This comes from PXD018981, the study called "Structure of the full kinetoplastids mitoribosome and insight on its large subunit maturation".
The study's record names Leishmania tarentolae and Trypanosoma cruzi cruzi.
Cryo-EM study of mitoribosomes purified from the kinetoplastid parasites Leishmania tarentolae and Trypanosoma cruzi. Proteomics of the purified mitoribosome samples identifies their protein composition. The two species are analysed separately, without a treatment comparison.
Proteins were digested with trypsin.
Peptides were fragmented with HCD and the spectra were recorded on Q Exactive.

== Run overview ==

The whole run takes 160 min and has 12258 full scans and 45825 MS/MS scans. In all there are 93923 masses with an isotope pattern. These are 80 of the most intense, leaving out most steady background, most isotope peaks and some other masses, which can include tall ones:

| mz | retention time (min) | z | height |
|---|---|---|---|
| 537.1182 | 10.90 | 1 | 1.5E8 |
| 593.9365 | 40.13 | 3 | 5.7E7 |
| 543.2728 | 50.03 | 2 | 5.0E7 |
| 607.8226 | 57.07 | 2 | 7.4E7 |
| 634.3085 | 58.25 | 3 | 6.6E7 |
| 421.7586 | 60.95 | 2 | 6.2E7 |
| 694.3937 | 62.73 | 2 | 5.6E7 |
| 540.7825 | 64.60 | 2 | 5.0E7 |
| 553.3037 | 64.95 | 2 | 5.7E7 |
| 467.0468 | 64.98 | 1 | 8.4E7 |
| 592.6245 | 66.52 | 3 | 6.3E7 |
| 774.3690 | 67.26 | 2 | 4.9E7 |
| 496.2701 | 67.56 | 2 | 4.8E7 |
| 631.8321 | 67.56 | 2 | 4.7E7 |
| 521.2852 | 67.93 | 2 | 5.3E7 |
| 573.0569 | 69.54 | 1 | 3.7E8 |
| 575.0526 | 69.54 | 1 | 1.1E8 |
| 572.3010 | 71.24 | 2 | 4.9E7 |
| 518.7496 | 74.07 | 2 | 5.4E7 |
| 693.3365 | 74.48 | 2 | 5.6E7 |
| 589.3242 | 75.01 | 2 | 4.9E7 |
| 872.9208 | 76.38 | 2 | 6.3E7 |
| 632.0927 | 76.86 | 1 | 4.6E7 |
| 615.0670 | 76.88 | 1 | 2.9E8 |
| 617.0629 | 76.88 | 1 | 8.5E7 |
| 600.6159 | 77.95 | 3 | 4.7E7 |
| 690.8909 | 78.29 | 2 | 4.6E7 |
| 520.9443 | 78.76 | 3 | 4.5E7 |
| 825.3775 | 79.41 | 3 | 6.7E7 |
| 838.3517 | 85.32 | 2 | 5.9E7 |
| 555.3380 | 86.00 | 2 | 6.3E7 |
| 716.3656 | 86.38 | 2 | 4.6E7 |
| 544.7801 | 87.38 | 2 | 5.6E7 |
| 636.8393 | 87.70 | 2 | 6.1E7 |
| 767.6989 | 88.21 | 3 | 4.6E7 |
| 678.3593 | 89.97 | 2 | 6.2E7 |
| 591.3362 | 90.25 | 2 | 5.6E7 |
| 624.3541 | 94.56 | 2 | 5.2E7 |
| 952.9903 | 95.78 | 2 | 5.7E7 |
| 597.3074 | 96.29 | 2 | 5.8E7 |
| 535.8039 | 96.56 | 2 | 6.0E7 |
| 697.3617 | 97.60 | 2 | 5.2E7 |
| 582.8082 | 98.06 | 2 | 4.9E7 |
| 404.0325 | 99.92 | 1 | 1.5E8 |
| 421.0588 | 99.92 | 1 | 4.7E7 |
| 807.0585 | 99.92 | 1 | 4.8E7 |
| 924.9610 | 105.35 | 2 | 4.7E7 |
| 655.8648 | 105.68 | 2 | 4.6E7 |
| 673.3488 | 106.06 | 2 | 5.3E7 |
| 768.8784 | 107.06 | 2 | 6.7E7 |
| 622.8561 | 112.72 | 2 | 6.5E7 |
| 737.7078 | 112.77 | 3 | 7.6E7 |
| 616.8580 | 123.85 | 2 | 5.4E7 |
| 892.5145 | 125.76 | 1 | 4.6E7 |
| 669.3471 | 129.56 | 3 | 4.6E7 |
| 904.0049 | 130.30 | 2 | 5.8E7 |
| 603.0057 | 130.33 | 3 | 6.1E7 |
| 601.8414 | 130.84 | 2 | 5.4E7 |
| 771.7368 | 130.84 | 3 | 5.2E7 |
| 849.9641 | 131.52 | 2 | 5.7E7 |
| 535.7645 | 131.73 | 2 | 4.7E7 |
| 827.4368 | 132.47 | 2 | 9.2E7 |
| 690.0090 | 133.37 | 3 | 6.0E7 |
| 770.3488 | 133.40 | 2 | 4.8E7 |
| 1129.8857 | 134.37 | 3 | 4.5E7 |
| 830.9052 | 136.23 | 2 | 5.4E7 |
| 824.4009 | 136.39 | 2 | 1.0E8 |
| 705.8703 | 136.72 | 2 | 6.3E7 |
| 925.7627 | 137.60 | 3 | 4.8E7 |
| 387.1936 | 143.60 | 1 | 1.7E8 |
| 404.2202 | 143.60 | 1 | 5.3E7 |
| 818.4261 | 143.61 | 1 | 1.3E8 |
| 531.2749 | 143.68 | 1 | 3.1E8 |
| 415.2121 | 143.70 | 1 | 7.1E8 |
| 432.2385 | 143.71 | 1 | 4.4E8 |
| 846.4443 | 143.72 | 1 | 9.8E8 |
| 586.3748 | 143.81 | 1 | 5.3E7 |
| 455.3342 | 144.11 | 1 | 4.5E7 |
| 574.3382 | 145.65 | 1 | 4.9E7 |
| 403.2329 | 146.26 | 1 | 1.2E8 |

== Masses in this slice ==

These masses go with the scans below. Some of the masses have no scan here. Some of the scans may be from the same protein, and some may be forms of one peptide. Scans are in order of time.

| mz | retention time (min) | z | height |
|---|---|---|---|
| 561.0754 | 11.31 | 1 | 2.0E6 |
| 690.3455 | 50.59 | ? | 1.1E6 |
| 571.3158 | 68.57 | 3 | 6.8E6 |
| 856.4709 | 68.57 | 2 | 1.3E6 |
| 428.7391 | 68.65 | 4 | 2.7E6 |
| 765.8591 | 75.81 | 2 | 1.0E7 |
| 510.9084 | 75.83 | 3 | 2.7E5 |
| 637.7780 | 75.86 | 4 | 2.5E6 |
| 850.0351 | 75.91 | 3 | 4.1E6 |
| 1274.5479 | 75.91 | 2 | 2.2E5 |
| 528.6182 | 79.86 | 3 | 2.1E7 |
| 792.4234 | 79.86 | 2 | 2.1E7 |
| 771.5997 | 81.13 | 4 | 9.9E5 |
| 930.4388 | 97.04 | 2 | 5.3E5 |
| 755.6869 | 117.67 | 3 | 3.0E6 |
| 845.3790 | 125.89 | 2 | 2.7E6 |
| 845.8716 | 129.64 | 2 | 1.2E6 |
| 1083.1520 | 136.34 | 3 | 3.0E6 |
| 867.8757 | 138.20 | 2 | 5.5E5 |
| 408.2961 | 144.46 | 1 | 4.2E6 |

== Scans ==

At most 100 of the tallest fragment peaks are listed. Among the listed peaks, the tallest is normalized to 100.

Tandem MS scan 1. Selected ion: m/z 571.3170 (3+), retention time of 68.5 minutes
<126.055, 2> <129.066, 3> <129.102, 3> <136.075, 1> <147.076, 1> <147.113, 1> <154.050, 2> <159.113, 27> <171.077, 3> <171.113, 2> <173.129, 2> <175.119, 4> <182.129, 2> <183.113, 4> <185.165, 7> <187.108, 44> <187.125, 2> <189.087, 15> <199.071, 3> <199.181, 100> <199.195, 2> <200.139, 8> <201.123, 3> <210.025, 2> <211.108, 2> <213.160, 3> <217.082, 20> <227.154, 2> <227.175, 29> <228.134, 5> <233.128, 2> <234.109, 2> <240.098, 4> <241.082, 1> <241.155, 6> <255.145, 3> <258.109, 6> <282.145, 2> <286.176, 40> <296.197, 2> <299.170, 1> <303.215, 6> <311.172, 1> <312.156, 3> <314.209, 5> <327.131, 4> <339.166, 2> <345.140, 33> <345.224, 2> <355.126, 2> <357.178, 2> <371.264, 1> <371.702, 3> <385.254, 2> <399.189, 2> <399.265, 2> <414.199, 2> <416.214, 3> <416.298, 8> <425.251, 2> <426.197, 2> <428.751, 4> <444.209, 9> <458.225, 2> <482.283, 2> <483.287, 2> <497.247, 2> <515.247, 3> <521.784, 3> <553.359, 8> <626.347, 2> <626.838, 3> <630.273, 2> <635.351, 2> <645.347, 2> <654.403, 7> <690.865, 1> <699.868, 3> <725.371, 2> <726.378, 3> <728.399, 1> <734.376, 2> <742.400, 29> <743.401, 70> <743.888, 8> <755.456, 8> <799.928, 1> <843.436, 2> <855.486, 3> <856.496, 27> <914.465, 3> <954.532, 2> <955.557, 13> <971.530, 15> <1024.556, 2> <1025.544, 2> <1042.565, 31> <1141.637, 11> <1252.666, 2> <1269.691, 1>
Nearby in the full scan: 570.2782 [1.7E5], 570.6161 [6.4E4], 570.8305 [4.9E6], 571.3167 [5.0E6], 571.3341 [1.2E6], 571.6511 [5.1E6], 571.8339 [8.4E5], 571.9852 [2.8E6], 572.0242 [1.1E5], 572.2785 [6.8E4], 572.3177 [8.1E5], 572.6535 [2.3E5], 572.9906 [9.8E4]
Candidate peptides: {"LLSEQVADTTTHLRK": "99%"}
Labelled peaks: 147.113 = y_1, 303.215 = y_2, 416.298 = y_3, 553.359 = y_4, 654.403 = y_5, 755.456 = y_6, 856.496 = y_7, 428.751 = y_7++, 971.530 = y_8, 1042.565 = y_9, 521.784 = y_9++, 1141.637 = y_10, 1269.691 = y_11, 635.351 = y_11++, 699.868 = y_12++, 743.401 = y_13++, 799.928 = y_14++, 227.175 = b_2, 314.209 = b_3, 129.102 = y_1-H2O, 399.265 = y_3-NH3, 200.139 = y_3-NH3++, 1024.556 = y_9-H2O, 1025.544 = y_9-NH3, 1252.666 = y_11-NH3, 626.347 = y_11-H2O++, 626.838 = y_11-NH3++, 690.865 = y_12-H2O++, 734.376 = y_13-H2O++, 296.197 = b_3-H2O, 199.181 = a_2, 171.113 = int. VA, 173.129 = int. LS-CO, 183.113 = int. LS-H2O, 189.087 = int. SE-CO, 199.071 = int. SE-H2O, 201.123 = int. LS, 217.082 = int. SE, 228.134 = int. QV, 240.098 = int. EQ-H2O, 258.109 = int. EQ, 299.170 = int. QVA, 327.131 = int. SEQ-H2O, 339.166 = int. EQV-H2O, 345.140 = int. SEQ, 357.178 = int. EQV, 414.199 = int. QVAD, 444.209 = int. SEQV, 458.225 = int. LSEQ
Another precursor seems to contribute: SVVIPYHVAR [z=2] - 175.119 = y_1, 187.108 = b_2, 286.176 = b_3, 345.224 = y_3, 482.283 = y_4, 645.347 = y_5, 742.400 = y_6, 855.486 = y_7

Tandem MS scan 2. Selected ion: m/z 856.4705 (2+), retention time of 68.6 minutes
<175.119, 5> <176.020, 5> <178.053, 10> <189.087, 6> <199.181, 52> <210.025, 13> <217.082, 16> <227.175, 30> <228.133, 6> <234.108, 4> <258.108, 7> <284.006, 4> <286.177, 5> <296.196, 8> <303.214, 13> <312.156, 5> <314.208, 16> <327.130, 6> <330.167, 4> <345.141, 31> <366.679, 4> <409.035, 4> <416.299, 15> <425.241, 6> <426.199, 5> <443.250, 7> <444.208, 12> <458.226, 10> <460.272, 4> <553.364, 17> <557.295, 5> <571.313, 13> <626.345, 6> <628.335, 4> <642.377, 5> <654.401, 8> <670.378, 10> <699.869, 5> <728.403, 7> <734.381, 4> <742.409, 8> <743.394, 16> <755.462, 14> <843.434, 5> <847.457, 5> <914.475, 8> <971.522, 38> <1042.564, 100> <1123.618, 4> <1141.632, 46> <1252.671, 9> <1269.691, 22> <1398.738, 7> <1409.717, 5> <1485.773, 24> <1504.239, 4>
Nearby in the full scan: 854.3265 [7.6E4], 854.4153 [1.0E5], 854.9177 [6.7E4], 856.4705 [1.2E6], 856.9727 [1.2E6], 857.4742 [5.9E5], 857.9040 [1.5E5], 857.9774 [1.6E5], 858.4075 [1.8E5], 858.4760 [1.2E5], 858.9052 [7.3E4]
The same neutral mass as scan 1, at another charge and at about the same time. Shared peaks include scan 1's y_5, y_6, y_8, y_9, y_10, y_11, y_12++ and y_13++.
Candidate peptides: {"LLSEQVADTTTHLRK": "99%"}
Labelled peaks: 303.214 = y_2, 416.299 = y_3, 553.364 = y_4, 654.401 = y_5, 755.462 = y_6, 971.522 = y_8, 1042.564 = y_9, 1141.632 = y_10, 1269.691 = y_11, 1398.738 = y_12, 699.869 = y_12++, 1485.773 = y_13, 743.394 = y_13++, 227.175 = b_2, 314.208 = b_3, 443.250 = b_4, 571.313 = b_5, 670.378 = b_6, 1409.717 = b_13, 1123.618 = y_10-H2O, 1252.671 = y_11-NH3, 626.345 = y_11-H2O++, 734.381 = y_13-H2O++, 296.196 = b_3-H2O, 425.241 = b_4-H2O, 199.181 = a_2, 847.457 = parent-H2O++, 189.087 = int. SE-CO, 217.082 = int. SE, 228.133 = int. QV, 258.108 = int. EQ, 312.156 = int. LSE-H2O, 327.130 = int. SEQ-H2O, 330.167 = int. LSE, 345.141 = int. SEQ, 444.208 = int. SEQV, 458.226 = int. LSEQ

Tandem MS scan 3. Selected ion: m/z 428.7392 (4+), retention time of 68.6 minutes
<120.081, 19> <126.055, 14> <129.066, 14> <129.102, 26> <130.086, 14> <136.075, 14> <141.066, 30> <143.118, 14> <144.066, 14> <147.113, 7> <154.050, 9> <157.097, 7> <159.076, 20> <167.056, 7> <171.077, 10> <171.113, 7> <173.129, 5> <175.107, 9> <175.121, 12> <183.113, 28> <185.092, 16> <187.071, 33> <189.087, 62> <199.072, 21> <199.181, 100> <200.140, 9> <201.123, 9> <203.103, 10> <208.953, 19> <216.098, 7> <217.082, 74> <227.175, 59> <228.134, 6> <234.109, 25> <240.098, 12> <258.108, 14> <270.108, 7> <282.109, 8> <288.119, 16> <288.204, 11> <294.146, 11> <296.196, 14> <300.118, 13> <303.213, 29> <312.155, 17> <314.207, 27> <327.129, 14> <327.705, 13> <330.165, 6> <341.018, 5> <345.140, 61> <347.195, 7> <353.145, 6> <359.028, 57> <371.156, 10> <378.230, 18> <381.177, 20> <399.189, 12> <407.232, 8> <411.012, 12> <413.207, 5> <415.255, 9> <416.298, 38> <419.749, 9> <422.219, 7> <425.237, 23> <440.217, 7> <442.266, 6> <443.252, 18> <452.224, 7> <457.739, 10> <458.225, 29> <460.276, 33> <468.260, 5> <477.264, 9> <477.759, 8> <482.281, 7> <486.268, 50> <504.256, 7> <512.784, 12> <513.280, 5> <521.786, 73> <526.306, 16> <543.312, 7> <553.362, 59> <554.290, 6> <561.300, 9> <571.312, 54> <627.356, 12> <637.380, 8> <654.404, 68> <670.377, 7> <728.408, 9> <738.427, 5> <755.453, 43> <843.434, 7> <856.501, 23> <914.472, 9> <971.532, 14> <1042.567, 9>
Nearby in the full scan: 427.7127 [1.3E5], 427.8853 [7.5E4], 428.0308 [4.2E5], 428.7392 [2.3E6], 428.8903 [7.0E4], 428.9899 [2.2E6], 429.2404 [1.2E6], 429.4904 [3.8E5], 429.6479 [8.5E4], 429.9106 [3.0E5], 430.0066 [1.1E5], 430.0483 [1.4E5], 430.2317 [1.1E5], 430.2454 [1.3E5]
The same neutral mass as scan 2, at another charge and at about the same time. Shared peaks include scan 2's b_6, y_2, y_3, y_4, y_5, y_6, y_8 and y_9.
Candidate peptides: {"LLSEQVADTTTHLRK": "99%"}
Labelled peaks: 147.113 = y_1, 303.213 = y_2, 416.298 = y_3, 553.362 = y_4, 654.404 = y_5, 327.705 = y_5++, 755.453 = y_6, 378.230 = y_6++, 856.501 = y_7, 971.532 = y_8, 486.268 = y_8++, 1042.567 = y_9, 521.786 = y_9++, 227.175 = b_2, 314.207 = b_3, 443.252 = b_4, 571.312 = b_5, 670.377 = b_6, 129.102 = y_1-H2O, 130.086 = y_1-NH3, 200.140 = y_3-NH3++, 637.380 = y_5-NH3, 738.427 = y_6-NH3, 419.749 = y_7-H2O++, 477.264 = y_8-H2O++, 477.759 = y_8-NH3++, 512.784 = y_9-H2O++, 513.280 = y_9-NH3++, 296.196 = b_3-H2O, 425.237 = b_4-H2O, 554.290 = b_5-NH3, 199.181 = a_2, 415.255 = a_4, 543.312 = a_5, 143.118 = int. VA-CO, 159.076 = int. AD-CO, 171.113 = int. VA, 173.129 = int. LS-CO, 175.107 = int. TT-CO, 183.113 = int. LS-H2O, 185.092 = int. TT-H2O, 187.071 = int. AD, 189.087 = int. SE-CO, 199.072 = int. SE-H2O, 201.123 = int. LS, 203.103 = int. TT, 217.082 = int. SE, 228.134 = int. QV, 240.098 = int. EQ-H2O, 258.108 = int. EQ, 270.108 = int. ADT-H2O, 288.119 = int. ADT, 312.155 = int. LSE-H2O, 327.129 = int. SEQ-H2O, 330.165 = int. LSE, 345.140 = int. SEQ, 458.225 = int. LSEQ

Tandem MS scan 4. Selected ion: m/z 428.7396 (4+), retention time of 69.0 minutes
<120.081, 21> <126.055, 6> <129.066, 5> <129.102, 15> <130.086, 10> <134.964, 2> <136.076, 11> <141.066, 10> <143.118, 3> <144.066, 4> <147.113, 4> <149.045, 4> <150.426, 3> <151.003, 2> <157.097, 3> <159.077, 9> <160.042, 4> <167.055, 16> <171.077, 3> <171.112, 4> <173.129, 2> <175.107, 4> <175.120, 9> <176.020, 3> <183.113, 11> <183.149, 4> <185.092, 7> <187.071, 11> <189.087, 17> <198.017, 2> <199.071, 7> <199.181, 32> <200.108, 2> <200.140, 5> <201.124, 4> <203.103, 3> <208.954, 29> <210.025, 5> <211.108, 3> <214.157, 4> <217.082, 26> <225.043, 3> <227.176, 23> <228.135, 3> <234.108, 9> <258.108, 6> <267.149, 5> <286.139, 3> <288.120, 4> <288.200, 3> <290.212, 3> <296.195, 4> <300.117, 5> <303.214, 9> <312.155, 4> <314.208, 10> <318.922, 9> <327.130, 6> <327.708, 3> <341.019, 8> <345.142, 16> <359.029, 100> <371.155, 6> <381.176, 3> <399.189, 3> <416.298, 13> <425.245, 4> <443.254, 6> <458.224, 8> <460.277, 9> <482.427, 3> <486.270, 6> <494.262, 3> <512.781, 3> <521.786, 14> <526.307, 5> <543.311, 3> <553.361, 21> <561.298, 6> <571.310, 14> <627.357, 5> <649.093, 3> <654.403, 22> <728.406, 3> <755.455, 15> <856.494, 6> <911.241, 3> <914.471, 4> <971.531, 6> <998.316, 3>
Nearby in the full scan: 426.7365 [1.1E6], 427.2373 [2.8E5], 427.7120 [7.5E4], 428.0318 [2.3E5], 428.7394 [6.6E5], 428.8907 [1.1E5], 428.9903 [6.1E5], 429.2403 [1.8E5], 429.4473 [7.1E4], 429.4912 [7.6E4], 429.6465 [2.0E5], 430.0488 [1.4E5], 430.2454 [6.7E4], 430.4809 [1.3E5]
The same neutral mass as scan 1, in a different charge state and at about the same time. Shared peaks include scan 1's y_2, y_3, y_4, y_5, y_6, y_7, y_8 and y_9++.
Candidate peptides: {"LLSEQVADTTTHLRK": "99%"}
Labelled peaks: 147.113 = y_1, 303.214 = y_2, 416.298 = y_3, 553.361 = y_4, 654.403 = y_5, 327.708 = y_5++, 755.455 = y_6, 856.494 = y_7, 971.531 = y_8, 486.270 = y_8++, 521.786 = y_9++, 227.176 = b_2, 314.208 = b_3, 443.254 = b_4, 571.310 = b_5, 129.102 = y_1-H2O, 130.086 = y_1-NH3, 200.140 = y_3-NH3++, 512.781 = y_9-H2O++, 296.195 = b_3-H2O, 425.245 = b_4-H2O, 199.181 = a_2, 286.139 = int. VAD, 288.120 = int. ADT, 327.130 = int. SEQ-H2O, 345.142 = int. SEQ, 458.224 = int. LSEQ

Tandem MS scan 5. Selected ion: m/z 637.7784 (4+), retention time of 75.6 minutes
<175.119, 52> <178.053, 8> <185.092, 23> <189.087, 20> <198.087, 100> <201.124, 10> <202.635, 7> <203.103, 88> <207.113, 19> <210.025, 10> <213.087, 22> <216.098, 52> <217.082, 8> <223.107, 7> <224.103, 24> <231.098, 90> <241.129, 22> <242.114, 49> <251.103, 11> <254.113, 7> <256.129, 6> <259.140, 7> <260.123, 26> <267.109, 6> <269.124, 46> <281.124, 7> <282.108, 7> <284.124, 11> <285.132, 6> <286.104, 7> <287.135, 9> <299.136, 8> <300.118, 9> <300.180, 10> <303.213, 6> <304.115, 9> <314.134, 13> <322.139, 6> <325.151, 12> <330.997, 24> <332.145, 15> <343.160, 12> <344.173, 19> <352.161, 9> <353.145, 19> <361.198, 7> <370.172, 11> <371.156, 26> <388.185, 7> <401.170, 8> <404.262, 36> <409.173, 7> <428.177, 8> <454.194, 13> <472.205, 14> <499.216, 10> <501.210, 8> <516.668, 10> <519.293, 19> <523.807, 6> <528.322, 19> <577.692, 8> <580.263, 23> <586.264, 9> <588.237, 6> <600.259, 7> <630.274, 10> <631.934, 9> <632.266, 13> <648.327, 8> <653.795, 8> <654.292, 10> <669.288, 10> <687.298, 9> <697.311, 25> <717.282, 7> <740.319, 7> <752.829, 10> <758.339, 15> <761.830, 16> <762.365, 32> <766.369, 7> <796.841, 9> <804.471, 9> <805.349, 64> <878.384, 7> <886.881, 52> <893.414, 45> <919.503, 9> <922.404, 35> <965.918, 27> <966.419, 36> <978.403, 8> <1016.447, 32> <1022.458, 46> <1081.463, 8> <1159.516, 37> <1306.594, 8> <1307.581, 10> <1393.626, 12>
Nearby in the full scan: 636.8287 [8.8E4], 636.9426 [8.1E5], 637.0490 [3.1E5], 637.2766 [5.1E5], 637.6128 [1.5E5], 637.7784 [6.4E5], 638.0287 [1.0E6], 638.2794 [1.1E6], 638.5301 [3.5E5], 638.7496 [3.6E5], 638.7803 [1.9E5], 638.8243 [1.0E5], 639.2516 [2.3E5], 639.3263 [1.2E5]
Candidate peptides: {"GASATETSAYSESFHEMNEDTKR": "99%"}
Labelled peaks: 175.119 = y_1, 303.213 = y_2, 404.262 = y_3, 202.635 = y_3++, 519.293 = y_4, 648.327 = y_5, 762.365 = y_6, 893.414 = y_7, 1022.458 = y_8, 1159.516 = y_9, 580.263 = y_9++, 1306.594 = y_10, 653.795 = y_10++, 1393.626 = y_11, 697.311 = y_11++, 761.830 = y_12++, 805.349 = y_13++, 886.881 = y_14++, 922.404 = y_15++, 965.918 = y_16++, 1016.447 = y_17++, 216.098 = b_3, 287.135 = b_4, 388.185 = b_5, 752.829 = y_12-H2O++, 796.841 = y_13-NH3++, 198.087 = b_3-H2O, 269.124 = b_4-H2O, 370.172 = b_5-H2O, 499.216 = b_6-H2O, 600.259 = b_7-H2O, 687.298 = b_8-H2O, 758.339 = b_9-H2O, 259.140 = a_4, 189.087 = int. TS, 203.103 = int. TE-CO, 213.087 = int. TE-H2O, 217.082 = int. SE, 223.107 = int. YS-CO, 231.098 = int. TE, 242.114 = int. SAT-H2O, 251.103 = int. YS, 260.123 = int. SAT, 267.109 = int. HE, 286.104 = int. SES-H2O, 304.115 = int. SES, 314.134 = int. TET-H2O, 322.139 = int. SAY, 332.145 = int. TET, 409.173 = int. SAYS, 501.210 = int. ESFH, 654.292 = y_10++ iso1, 966.419 = y_16++ iso1

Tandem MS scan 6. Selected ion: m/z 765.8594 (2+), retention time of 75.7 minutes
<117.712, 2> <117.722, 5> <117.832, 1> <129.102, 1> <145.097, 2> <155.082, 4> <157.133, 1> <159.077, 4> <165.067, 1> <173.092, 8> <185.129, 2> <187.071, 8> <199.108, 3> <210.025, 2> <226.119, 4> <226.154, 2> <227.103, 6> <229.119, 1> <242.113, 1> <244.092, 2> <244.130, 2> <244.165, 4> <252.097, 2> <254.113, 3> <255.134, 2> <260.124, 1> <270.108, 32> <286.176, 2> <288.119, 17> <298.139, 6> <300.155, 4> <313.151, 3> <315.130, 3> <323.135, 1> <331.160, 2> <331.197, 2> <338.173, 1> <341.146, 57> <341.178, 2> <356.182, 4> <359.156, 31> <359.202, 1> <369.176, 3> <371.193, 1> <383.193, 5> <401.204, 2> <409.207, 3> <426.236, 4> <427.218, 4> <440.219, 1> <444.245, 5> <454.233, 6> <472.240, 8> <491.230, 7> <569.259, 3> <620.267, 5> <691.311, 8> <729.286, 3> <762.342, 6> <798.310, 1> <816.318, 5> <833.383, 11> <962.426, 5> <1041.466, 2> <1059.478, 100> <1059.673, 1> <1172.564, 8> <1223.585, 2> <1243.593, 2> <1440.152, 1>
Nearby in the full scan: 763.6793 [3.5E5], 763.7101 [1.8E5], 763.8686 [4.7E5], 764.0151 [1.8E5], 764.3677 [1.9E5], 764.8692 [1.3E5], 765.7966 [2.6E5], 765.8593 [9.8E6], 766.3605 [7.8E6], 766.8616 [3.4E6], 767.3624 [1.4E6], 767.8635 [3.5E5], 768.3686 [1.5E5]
Candidate peptides: {"DATALPEAAAEC(cam)SPK": "99%"}
Labelled peaks: 244.165 = y_2, 331.197 = y_3, 491.230 = y_4, 620.267 = y_5, 691.311 = y_6, 762.342 = y_7, 833.383 = y_8, 962.426 = y_9, 1059.478 = y_10, 1172.564 = y_11, 1243.593 = y_12, 187.071 = b_2, 288.119 = b_3, 359.156 = b_4, 472.240 = b_5, 129.102 = y_1-H2O, 226.154 = y_2-H2O, 1041.466 = y_10-H2O, 270.108 = b_3-H2O, 341.146 = b_4-H2O, 454.233 = b_5-H2O, 159.077 = a_2, 260.124 = a_3, 331.160 = a_4, 444.245 = a_5, 145.097 = int. AT-CO, 155.082 = int. AT-H2O, 157.133 = int. AL-CO, 173.092 = int. AT, 185.129 = int. AL, 199.108 = int. PE-CO, 226.119 = int. ATA-H2O, 227.103 = int. PE, 244.130 = int. ATA, 286.176 = int. TAL, 298.139 = int. PEA, 369.176 = int. PEAA, 569.259 = int. PEAAAE

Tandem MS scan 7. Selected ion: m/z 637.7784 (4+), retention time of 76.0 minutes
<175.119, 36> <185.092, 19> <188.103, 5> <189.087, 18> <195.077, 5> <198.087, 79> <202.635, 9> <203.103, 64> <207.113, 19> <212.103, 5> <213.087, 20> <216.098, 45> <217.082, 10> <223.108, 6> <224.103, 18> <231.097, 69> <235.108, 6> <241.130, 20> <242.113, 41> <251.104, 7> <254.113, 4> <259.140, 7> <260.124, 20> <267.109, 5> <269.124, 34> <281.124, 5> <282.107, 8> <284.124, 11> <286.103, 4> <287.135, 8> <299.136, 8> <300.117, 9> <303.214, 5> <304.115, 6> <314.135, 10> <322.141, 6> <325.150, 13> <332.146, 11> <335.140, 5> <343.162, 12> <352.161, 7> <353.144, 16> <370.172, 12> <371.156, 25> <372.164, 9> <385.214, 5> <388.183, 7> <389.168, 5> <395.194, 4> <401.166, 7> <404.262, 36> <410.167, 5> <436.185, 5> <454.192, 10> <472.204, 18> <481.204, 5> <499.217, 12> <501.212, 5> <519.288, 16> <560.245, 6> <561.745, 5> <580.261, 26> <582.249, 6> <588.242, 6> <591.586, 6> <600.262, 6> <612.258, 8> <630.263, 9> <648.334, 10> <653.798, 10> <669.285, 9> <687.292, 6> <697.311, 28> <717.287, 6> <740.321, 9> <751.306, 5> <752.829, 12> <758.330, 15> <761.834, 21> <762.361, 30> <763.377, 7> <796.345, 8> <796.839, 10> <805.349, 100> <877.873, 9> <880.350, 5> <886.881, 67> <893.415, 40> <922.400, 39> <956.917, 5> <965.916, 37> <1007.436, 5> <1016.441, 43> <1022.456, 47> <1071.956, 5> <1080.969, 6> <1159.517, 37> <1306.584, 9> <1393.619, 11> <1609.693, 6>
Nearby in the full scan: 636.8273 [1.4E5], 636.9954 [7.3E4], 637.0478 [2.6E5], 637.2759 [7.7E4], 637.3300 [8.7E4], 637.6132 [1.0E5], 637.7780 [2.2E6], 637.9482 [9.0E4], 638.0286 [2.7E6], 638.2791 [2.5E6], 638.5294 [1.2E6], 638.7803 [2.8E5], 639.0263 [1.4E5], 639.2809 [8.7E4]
Same precursor as scan 5 and at about the same time. The peaks in common include scan 5's y_11, y_11++, y_12++, y_13++, y_14++, y_15++, y_16++ and y_17++.
Candidate peptides: {"GASATETSAYSESFHEMNEDTKR": "99%"}
Labelled peaks: 175.119 = y_1, 303.214 = y_2, 404.262 = y_3, 202.635 = y_3++, 519.288 = y_4, 648.334 = y_5, 893.415 = y_7, 1022.456 = y_8, 1159.517 = y_9, 580.261 = y_9++, 1306.584 = y_10, 653.798 = y_10++, 1393.619 = y_11, 697.311 = y_11++, 761.834 = y_12++, 1609.693 = y_13, 805.349 = y_13++, 886.881 = y_14++, 591.586 = y_14+++, 922.400 = y_15++, 965.916 = y_16++, 1016.441 = y_17++, 1080.969 = y_18++, 216.098 = b_3, 287.135 = b_4, 388.183 = b_5, 752.829 = y_12-H2O++, 796.345 = y_13-H2O++, 796.839 = y_13-NH3++, 877.873 = y_14-H2O++, 956.917 = y_16-H2O++, 1007.436 = y_17-H2O++, 1071.956 = y_18-H2O++, 198.087 = b_3-H2O, 269.124 = b_4-H2O, 370.172 = b_5-H2O, 499.217 = b_6-H2O, 600.262 = b_7-H2O, 687.292 = b_8-H2O, 758.330 = b_9-H2O, 188.103 = a_3, 259.140 = a_4, 189.087 = int. TS, 203.103 = int. TE-CO, 207.113 = int. AY-CO, 213.087 = int. TE-H2O, 217.082 = int. SE, 223.108 = int. YS-CO, 231.097 = int. TE, 235.108 = int. AY, 242.113 = int. SAT-H2O, 251.104 = int. YS, 260.124 = int. SAT, 267.109 = int. HE, 286.103 = int. SES-H2O, 304.115 = int. SES, 314.135 = int. TET-H2O, 322.141 = int. SAY, 332.146 = int. TET, 372.164 = int. SFH, 389.168 = int. SATE, 501.212 = int. ESFH

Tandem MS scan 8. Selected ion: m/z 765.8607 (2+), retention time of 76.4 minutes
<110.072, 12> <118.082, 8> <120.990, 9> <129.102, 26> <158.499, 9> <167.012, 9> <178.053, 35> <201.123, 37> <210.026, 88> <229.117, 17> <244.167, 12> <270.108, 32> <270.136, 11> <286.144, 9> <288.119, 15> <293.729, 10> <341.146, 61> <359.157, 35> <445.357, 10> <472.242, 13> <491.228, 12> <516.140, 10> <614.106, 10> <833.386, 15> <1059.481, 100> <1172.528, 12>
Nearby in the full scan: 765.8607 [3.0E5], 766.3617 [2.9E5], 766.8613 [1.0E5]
Same precursor as scan 6. Recurring here: that scan's b_3, b_4, b_5, y_2, y_4, y_8 and y_10.
Candidate peptides: {"DATALPEAAAEC(cam)SPK": "90%"}
Labelled peaks: 244.167 = y_2, 491.228 = y_4, 833.386 = y_8, 1059.481 = y_10, 288.119 = b_3, 359.157 = b_4, 472.242 = b_5, 129.102 = y_1-H2O, 270.108 = b_3-H2O, 341.146 = b_4-H2O

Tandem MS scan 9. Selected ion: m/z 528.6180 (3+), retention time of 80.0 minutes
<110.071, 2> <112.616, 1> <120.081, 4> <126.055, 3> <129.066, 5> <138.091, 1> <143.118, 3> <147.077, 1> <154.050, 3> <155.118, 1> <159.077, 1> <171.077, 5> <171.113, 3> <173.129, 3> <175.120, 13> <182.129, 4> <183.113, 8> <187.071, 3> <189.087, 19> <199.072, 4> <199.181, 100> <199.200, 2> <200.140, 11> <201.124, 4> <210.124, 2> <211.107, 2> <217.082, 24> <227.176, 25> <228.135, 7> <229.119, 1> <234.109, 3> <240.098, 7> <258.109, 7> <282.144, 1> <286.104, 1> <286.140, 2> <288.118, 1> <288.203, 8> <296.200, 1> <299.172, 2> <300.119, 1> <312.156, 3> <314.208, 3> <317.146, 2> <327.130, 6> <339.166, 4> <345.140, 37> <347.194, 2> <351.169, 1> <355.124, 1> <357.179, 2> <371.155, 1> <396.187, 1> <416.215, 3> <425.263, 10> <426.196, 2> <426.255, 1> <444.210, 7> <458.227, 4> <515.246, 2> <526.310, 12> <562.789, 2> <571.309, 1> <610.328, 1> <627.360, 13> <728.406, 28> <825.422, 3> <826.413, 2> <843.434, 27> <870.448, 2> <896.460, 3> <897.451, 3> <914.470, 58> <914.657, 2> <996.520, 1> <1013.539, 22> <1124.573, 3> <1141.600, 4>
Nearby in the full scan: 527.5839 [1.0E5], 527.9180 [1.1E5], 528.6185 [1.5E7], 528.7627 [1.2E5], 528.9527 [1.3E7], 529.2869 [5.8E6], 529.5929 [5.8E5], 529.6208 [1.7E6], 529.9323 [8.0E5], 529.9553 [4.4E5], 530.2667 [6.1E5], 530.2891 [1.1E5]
Against scan 2, this peptide measures about 128.09 Da lighter. The peaks in common include scan 2's b_2, b_3 and b_5. Shifted by that mass: scan 2's y_2 to 175.120 (y_1 here), y_3 to 288.203 (y_2 here), y_4 to 425.263 (y_3 here), y_5 to 526.310 (y_4 here), y_6 to 627.360 (y_5 here).
Candidate peptides: {"LLSEQVADTTTHLR": "99%"}
Labelled peaks: 175.120 = y_1, 288.203 = y_2, 425.263 = y_3, 526.310 = y_4, 627.360 = y_5, 728.406 = y_6, 843.434 = y_7, 914.470 = y_8, 1013.539 = y_9, 1141.600 = y_10, 227.176 = b_2, 314.208 = b_3, 571.309 = b_5, 610.328 = y_5-NH3, 825.422 = y_7-H2O, 826.413 = y_7-NH3, 896.460 = y_8-H2O, 897.451 = y_8-NH3, 996.520 = y_9-NH3, 1124.573 = y_10-NH3, 562.789 = y_10-NH3++, 296.200 = b_3-H2O, 199.181 = a_2, 143.118 = int. VA-CO, 159.077 = int. AD-CO, 171.113 = int. VA, 173.129 = int. LS-CO, 183.113 = int. LS-H2O, 187.071 = int. AD, 189.087 = int. SE-CO, 199.072 = int. SE-H2O, 200.140 = int. QV-CO, 201.124 = int. LS, 217.082 = int. SE, 228.135 = int. QV, 240.098 = int. EQ-H2O, 258.109 = int. EQ, 286.140 = int. VAD, 288.118 = int. ADT, 299.172 = int. QVA, 327.130 = int. SEQ-H2O, 339.166 = int. EQV-H2O, 345.140 = int. SEQ, 357.179 = int. EQV, 444.210 = int. SEQV, 458.227 = int. LSEQ, 110.071 = immonium H

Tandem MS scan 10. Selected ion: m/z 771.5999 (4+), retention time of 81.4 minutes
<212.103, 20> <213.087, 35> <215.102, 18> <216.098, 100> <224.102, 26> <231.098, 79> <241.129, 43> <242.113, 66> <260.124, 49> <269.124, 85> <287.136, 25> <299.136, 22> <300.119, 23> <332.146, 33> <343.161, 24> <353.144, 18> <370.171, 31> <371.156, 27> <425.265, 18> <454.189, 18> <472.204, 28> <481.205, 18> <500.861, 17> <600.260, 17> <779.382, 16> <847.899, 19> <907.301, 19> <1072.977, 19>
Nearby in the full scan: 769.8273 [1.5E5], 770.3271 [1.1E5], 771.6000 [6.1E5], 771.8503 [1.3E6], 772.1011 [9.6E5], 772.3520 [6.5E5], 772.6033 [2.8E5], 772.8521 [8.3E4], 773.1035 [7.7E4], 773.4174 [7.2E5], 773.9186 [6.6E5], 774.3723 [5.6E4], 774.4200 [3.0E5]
Against scan 5, the neutral mass is about 535.29 Da heavier. The peaks in common include that scan's b_3 and b_4. Moved by the same mass, divided by the ion's charge: scan 5's y_9++ to 847.899 (y_13++ here), y_13++ to 1072.977 (y_17++ here).
Candidate peptides: {"GASATETSAYSESFHEMNEDTKREHLR": "60%"}
Labelled peaks: 425.265 = y_3, 779.382 = y_12++, 847.899 = y_13++, 1072.977 = y_17++, 216.098 = b_3, 287.136 = b_4, 269.124 = b_4-H2O, 370.171 = b_5-H2O, 600.260 = b_7-H2O, 242.113 = int. SAT-H2O, 260.124 = int. SAT, 332.146 = int. TET

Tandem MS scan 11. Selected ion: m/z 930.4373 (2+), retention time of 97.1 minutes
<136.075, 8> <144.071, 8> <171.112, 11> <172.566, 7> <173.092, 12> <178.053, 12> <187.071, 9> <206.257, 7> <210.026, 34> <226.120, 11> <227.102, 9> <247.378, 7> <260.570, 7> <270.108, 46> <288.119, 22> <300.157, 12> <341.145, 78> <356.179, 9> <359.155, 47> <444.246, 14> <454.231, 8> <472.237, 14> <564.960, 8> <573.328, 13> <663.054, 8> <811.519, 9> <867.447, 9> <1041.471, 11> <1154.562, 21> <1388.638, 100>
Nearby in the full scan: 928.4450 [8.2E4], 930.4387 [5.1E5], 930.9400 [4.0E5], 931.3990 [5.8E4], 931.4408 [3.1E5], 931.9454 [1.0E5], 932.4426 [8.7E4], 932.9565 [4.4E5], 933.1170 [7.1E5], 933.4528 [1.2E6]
Relative to scan 8, the neutral mass is about 329.15 Da heavier. The peaks in common include scan 8's b_3, b_4 and b_5. Shifted by that mass: scan 8's y_2 to 573.328 (y_5 here), y_10 to 1388.638 (y_13 here).
Candidate peptides: {"DATALPEAAAEC(cam)SPKISE": "90%"}
Labelled peaks: 573.328 = y_5, 1388.638 = y_13, 187.071 = b_2, 288.119 = b_3, 359.155 = b_4, 472.237 = b_5, 270.108 = b_3-H2O, 341.145 = b_4-H2O, 454.231 = b_5-H2O, 444.246 = a_5, 173.092 = int. AT, 227.102 = int. PE

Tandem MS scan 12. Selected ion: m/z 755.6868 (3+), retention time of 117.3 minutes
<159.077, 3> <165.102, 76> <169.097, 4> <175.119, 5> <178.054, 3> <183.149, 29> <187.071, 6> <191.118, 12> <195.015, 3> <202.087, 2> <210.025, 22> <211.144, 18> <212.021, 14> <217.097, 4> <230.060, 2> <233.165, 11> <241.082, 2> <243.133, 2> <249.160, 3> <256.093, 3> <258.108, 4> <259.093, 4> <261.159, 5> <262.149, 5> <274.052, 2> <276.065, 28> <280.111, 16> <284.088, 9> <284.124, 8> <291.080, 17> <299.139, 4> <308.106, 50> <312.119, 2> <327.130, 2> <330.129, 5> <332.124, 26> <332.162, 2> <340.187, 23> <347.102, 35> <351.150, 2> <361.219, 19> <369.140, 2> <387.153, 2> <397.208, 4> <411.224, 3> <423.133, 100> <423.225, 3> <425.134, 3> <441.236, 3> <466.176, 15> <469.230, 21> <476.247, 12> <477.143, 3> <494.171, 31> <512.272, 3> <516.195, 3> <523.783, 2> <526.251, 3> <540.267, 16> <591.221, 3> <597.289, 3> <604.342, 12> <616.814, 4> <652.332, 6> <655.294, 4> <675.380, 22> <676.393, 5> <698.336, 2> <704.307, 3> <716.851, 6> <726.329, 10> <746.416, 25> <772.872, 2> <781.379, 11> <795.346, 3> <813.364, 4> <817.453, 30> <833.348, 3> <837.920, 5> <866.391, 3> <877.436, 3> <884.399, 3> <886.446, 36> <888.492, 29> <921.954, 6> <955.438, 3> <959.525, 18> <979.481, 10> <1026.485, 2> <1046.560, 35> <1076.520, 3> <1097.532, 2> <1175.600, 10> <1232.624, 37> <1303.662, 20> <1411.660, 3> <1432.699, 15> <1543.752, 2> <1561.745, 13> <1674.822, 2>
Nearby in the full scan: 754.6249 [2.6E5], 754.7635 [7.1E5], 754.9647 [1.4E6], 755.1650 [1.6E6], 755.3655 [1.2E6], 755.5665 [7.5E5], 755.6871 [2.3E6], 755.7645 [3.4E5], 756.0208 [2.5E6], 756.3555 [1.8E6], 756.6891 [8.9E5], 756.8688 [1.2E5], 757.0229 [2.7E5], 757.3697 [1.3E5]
Candidate peptides: no reliable match

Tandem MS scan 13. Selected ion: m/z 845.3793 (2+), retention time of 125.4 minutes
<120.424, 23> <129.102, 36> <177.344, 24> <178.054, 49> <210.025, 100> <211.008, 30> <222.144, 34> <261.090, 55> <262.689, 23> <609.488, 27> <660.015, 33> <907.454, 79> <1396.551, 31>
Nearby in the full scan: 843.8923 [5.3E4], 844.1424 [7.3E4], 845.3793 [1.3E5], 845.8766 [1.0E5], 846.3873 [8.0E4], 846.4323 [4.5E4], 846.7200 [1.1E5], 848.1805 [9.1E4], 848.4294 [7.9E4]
Candidate peptides: {"MEMDYLPYTDLNGK": "60%"}
Labelled peaks: 907.454 = y_8, 261.090 = b_2, 129.102 = y_1-H2O

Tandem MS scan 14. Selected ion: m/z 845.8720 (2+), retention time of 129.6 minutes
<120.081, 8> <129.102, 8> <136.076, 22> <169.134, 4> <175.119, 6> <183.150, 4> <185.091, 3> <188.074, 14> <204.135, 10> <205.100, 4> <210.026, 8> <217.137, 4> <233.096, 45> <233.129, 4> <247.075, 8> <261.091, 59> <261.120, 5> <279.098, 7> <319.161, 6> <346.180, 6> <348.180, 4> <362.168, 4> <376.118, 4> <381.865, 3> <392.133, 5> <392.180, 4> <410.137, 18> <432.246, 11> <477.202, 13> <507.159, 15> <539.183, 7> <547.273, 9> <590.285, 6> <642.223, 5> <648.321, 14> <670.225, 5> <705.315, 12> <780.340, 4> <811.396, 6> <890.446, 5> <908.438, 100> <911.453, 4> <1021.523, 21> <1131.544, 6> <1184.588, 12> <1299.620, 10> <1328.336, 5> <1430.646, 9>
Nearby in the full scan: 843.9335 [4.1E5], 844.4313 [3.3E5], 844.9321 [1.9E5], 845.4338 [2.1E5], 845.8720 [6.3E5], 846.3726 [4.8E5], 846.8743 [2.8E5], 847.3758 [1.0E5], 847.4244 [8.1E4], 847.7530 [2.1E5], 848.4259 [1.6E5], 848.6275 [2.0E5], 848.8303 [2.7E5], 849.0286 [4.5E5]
Candidate peptides: {"MEMDYLPYTDLN(deam)GK": "99%"}
Labelled peaks: 204.135 = y_2, 319.161 = y_3, 432.246 = y_4, 547.273 = y_5, 648.321 = y_6, 908.438 = y_8, 1021.523 = y_9, 1184.588 = y_10, 1299.620 = y_11, 1430.646 = y_12, 261.091 = b_2, 392.133 = b_3, 507.159 = b_4, 670.225 = b_5, 129.102 = y_1-H2O, 233.096 = a_2, 642.223 = a_5, 247.075 = int. MD, 279.098 = int. DY, 376.118 = int. EMD, 392.180 = int. DYL, 410.137 = int. MDY, 477.202 = int. PYTD, 539.183 = int. EMDY, 590.285 = int. PYTDL, 705.315 = int. PYTDLN(deam), 136.076 = immonium Y

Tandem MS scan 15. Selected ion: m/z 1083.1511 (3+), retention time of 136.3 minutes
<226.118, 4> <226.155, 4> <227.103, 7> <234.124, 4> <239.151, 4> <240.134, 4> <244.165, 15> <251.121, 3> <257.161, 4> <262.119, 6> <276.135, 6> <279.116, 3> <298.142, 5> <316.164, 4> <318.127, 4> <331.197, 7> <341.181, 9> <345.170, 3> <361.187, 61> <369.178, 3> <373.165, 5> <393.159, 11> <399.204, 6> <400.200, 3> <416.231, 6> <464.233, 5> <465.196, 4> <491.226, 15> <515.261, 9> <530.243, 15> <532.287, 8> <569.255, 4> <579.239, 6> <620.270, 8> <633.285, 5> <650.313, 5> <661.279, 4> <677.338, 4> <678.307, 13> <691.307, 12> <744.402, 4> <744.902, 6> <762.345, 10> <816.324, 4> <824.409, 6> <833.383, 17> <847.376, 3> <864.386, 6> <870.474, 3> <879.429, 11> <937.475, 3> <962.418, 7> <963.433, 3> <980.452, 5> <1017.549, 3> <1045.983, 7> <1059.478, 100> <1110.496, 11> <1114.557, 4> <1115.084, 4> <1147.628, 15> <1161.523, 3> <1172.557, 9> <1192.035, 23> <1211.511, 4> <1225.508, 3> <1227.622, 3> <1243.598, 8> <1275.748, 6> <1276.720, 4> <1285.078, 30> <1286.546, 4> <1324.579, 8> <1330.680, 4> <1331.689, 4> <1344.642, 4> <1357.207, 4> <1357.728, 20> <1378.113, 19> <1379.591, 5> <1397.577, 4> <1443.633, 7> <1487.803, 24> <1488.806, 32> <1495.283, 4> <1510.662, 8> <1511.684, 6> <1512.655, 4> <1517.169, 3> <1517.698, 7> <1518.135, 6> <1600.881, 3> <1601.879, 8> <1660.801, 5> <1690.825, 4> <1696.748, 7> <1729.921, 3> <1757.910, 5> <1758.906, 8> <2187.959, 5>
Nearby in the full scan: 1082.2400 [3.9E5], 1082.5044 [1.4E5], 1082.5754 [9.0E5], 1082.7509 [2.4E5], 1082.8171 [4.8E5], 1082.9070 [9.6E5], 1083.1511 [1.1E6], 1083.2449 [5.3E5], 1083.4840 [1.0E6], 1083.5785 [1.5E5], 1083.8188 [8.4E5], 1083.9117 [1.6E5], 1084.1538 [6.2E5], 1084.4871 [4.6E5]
Candidate peptides: {"VNFMWWYEMSDARDATALPEAAAEC(cam)SPK at M+1": "99%"}
Labelled peaks: 244.165 = y_2, 331.197 = y_3, 491.226 = y_4, 620.270 = y_5, 691.307 = y_6, 762.345 = y_7, 833.383 = y_8, 962.418 = y_9, 1059.478 = y_10, 530.243 = y_10++, 1172.557 = y_11, 1243.598 = y_12, 1344.642 = y_13, 879.429 = y_17++, 980.452 = y_19++, 1045.983 = y_20++, 1110.496 = y_21++, 1192.035 = y_22++, 1285.078 = y_23++, 1378.113 = y_24++, 1443.633 = y_25++, 1517.169 = y_26++, 361.187 = b_3, 678.307 = b_5, 864.386 = b_6, 2187.959 = b_18, 226.155 = y_2-H2O, 373.165 = y_7-NH3++, 661.279 = b_5-NH3, 650.313 = a_5, 227.103 = int. PE, 234.124 = int. NF-CO, 251.121 = int. FM-CO, 262.119 = int. NF, 279.116 = int. FM, 298.142 = int. PEA, 318.127 = int. MW, 369.178 = int. PEAA, 393.159 = int. NFM, 465.196 = int. FMW, 569.255 = int. PEAAAE, 579.239 = int. NFMW

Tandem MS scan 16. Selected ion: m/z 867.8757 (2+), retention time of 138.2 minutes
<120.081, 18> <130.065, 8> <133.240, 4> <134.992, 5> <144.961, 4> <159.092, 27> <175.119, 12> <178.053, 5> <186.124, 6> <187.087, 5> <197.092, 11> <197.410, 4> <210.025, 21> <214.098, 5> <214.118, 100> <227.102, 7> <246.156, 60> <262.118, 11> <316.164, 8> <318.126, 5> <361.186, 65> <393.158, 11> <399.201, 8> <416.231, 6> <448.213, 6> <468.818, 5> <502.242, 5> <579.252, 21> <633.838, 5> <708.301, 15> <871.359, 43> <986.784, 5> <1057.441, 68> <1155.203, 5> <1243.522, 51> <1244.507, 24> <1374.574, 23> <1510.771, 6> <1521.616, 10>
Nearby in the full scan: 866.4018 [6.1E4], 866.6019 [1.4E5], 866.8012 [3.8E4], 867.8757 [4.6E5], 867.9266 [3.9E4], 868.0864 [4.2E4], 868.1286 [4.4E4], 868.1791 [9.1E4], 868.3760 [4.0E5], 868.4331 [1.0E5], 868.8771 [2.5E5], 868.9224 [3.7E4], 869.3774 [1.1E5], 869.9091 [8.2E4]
Candidate peptides: {"VNFMWWYEMSDAR": "99%"}
Labelled peaks: 175.119 = y_1, 246.156 = y_2, 448.213 = y_4, 579.252 = y_5, 708.301 = y_6, 871.359 = y_7, 1057.441 = y_8, 1243.522 = y_9, 1521.616 = y_11, 214.118 = b_2, 361.186 = b_3, 1374.574 = b_10, 197.092 = b_2-NH3, 186.124 = a_2, 262.118 = int. NF, 318.126 = int. MW, 393.158 = int. NFM, 120.081 = immonium F, 159.092 = immonium W

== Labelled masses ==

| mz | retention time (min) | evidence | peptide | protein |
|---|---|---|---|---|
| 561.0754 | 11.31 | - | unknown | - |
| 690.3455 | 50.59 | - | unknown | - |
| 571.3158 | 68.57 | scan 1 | LLSEQVADTTTHLRK | Uncharacterized protein (A0A640KMV1) |
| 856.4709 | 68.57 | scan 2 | LLSEQVADTTTHLRK | Uncharacterized protein (A0A640KMV1) |
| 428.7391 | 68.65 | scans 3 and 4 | LLSEQVADTTTHLRK | Uncharacterized protein (A0A640KMV1) |
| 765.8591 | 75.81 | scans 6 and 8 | DATALPEAAAEC(cam)SPK | Uncharacterized protein (A0A640KMV1) |
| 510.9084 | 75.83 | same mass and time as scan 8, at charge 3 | DATALPEAAAEC(cam)SPK | Uncharacterized protein (A0A640KMV1) |
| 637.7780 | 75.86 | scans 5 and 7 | GASATETSAYSESFHEMNEDTKR | Uncharacterized protein (A0A640KMV1) |
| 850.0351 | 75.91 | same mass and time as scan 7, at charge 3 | GASATETSAYSESFHEMNEDTKR | Uncharacterized protein (A0A640KMV1) |
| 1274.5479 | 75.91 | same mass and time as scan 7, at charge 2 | GASATETSAYSESFHEMNEDTKR | Uncharacterized protein (A0A640KMV1) |
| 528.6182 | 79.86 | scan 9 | LLSEQVADTTTHLR | Uncharacterized protein (A0A640KMV1) |
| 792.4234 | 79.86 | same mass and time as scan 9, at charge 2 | LLSEQVADTTTHLR | Uncharacterized protein (A0A640KMV1) |
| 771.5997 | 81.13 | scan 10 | GASATETSAYSESFHEMNEDTKREHLR (uncertain) | Uncharacterized protein (A0A640KMV1), if the peptide is right |
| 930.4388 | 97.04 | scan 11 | DATALPEAAAEC(cam)SPKISE | Uncharacterized protein (A0A640KMV1) |
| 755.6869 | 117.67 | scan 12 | unknown | - |
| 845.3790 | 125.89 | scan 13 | MEMDYLPYTDLNGK (uncertain) | Uncharacterized protein (A0A640KMV1), if the peptide is right |
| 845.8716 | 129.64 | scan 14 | MEMDYLPYTDLN(deam)GK | Uncharacterized protein (A0A640KMV1) |
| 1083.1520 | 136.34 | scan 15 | VNFMWWYEMSDARDATALPEAAAEC(cam)SPK at M+1 | Uncharacterized protein (A0A640KMV1) |
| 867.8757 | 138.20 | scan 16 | VNFMWWYEMSDAR | Uncharacterized protein (A0A640KMV1) |
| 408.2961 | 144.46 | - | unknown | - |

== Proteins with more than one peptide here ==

- Scans 1, 2, 3, 4, 5, 6, 7, 8, 9, 11, 14, 15 and 16: 8 peptides of Uncharacterized protein (LtaPh_3001100, A0A640KMV1). These scans cover residues 151-173, 178-192 and 196-240 of its 240 residues. Scans 10 and 13 may belong here too.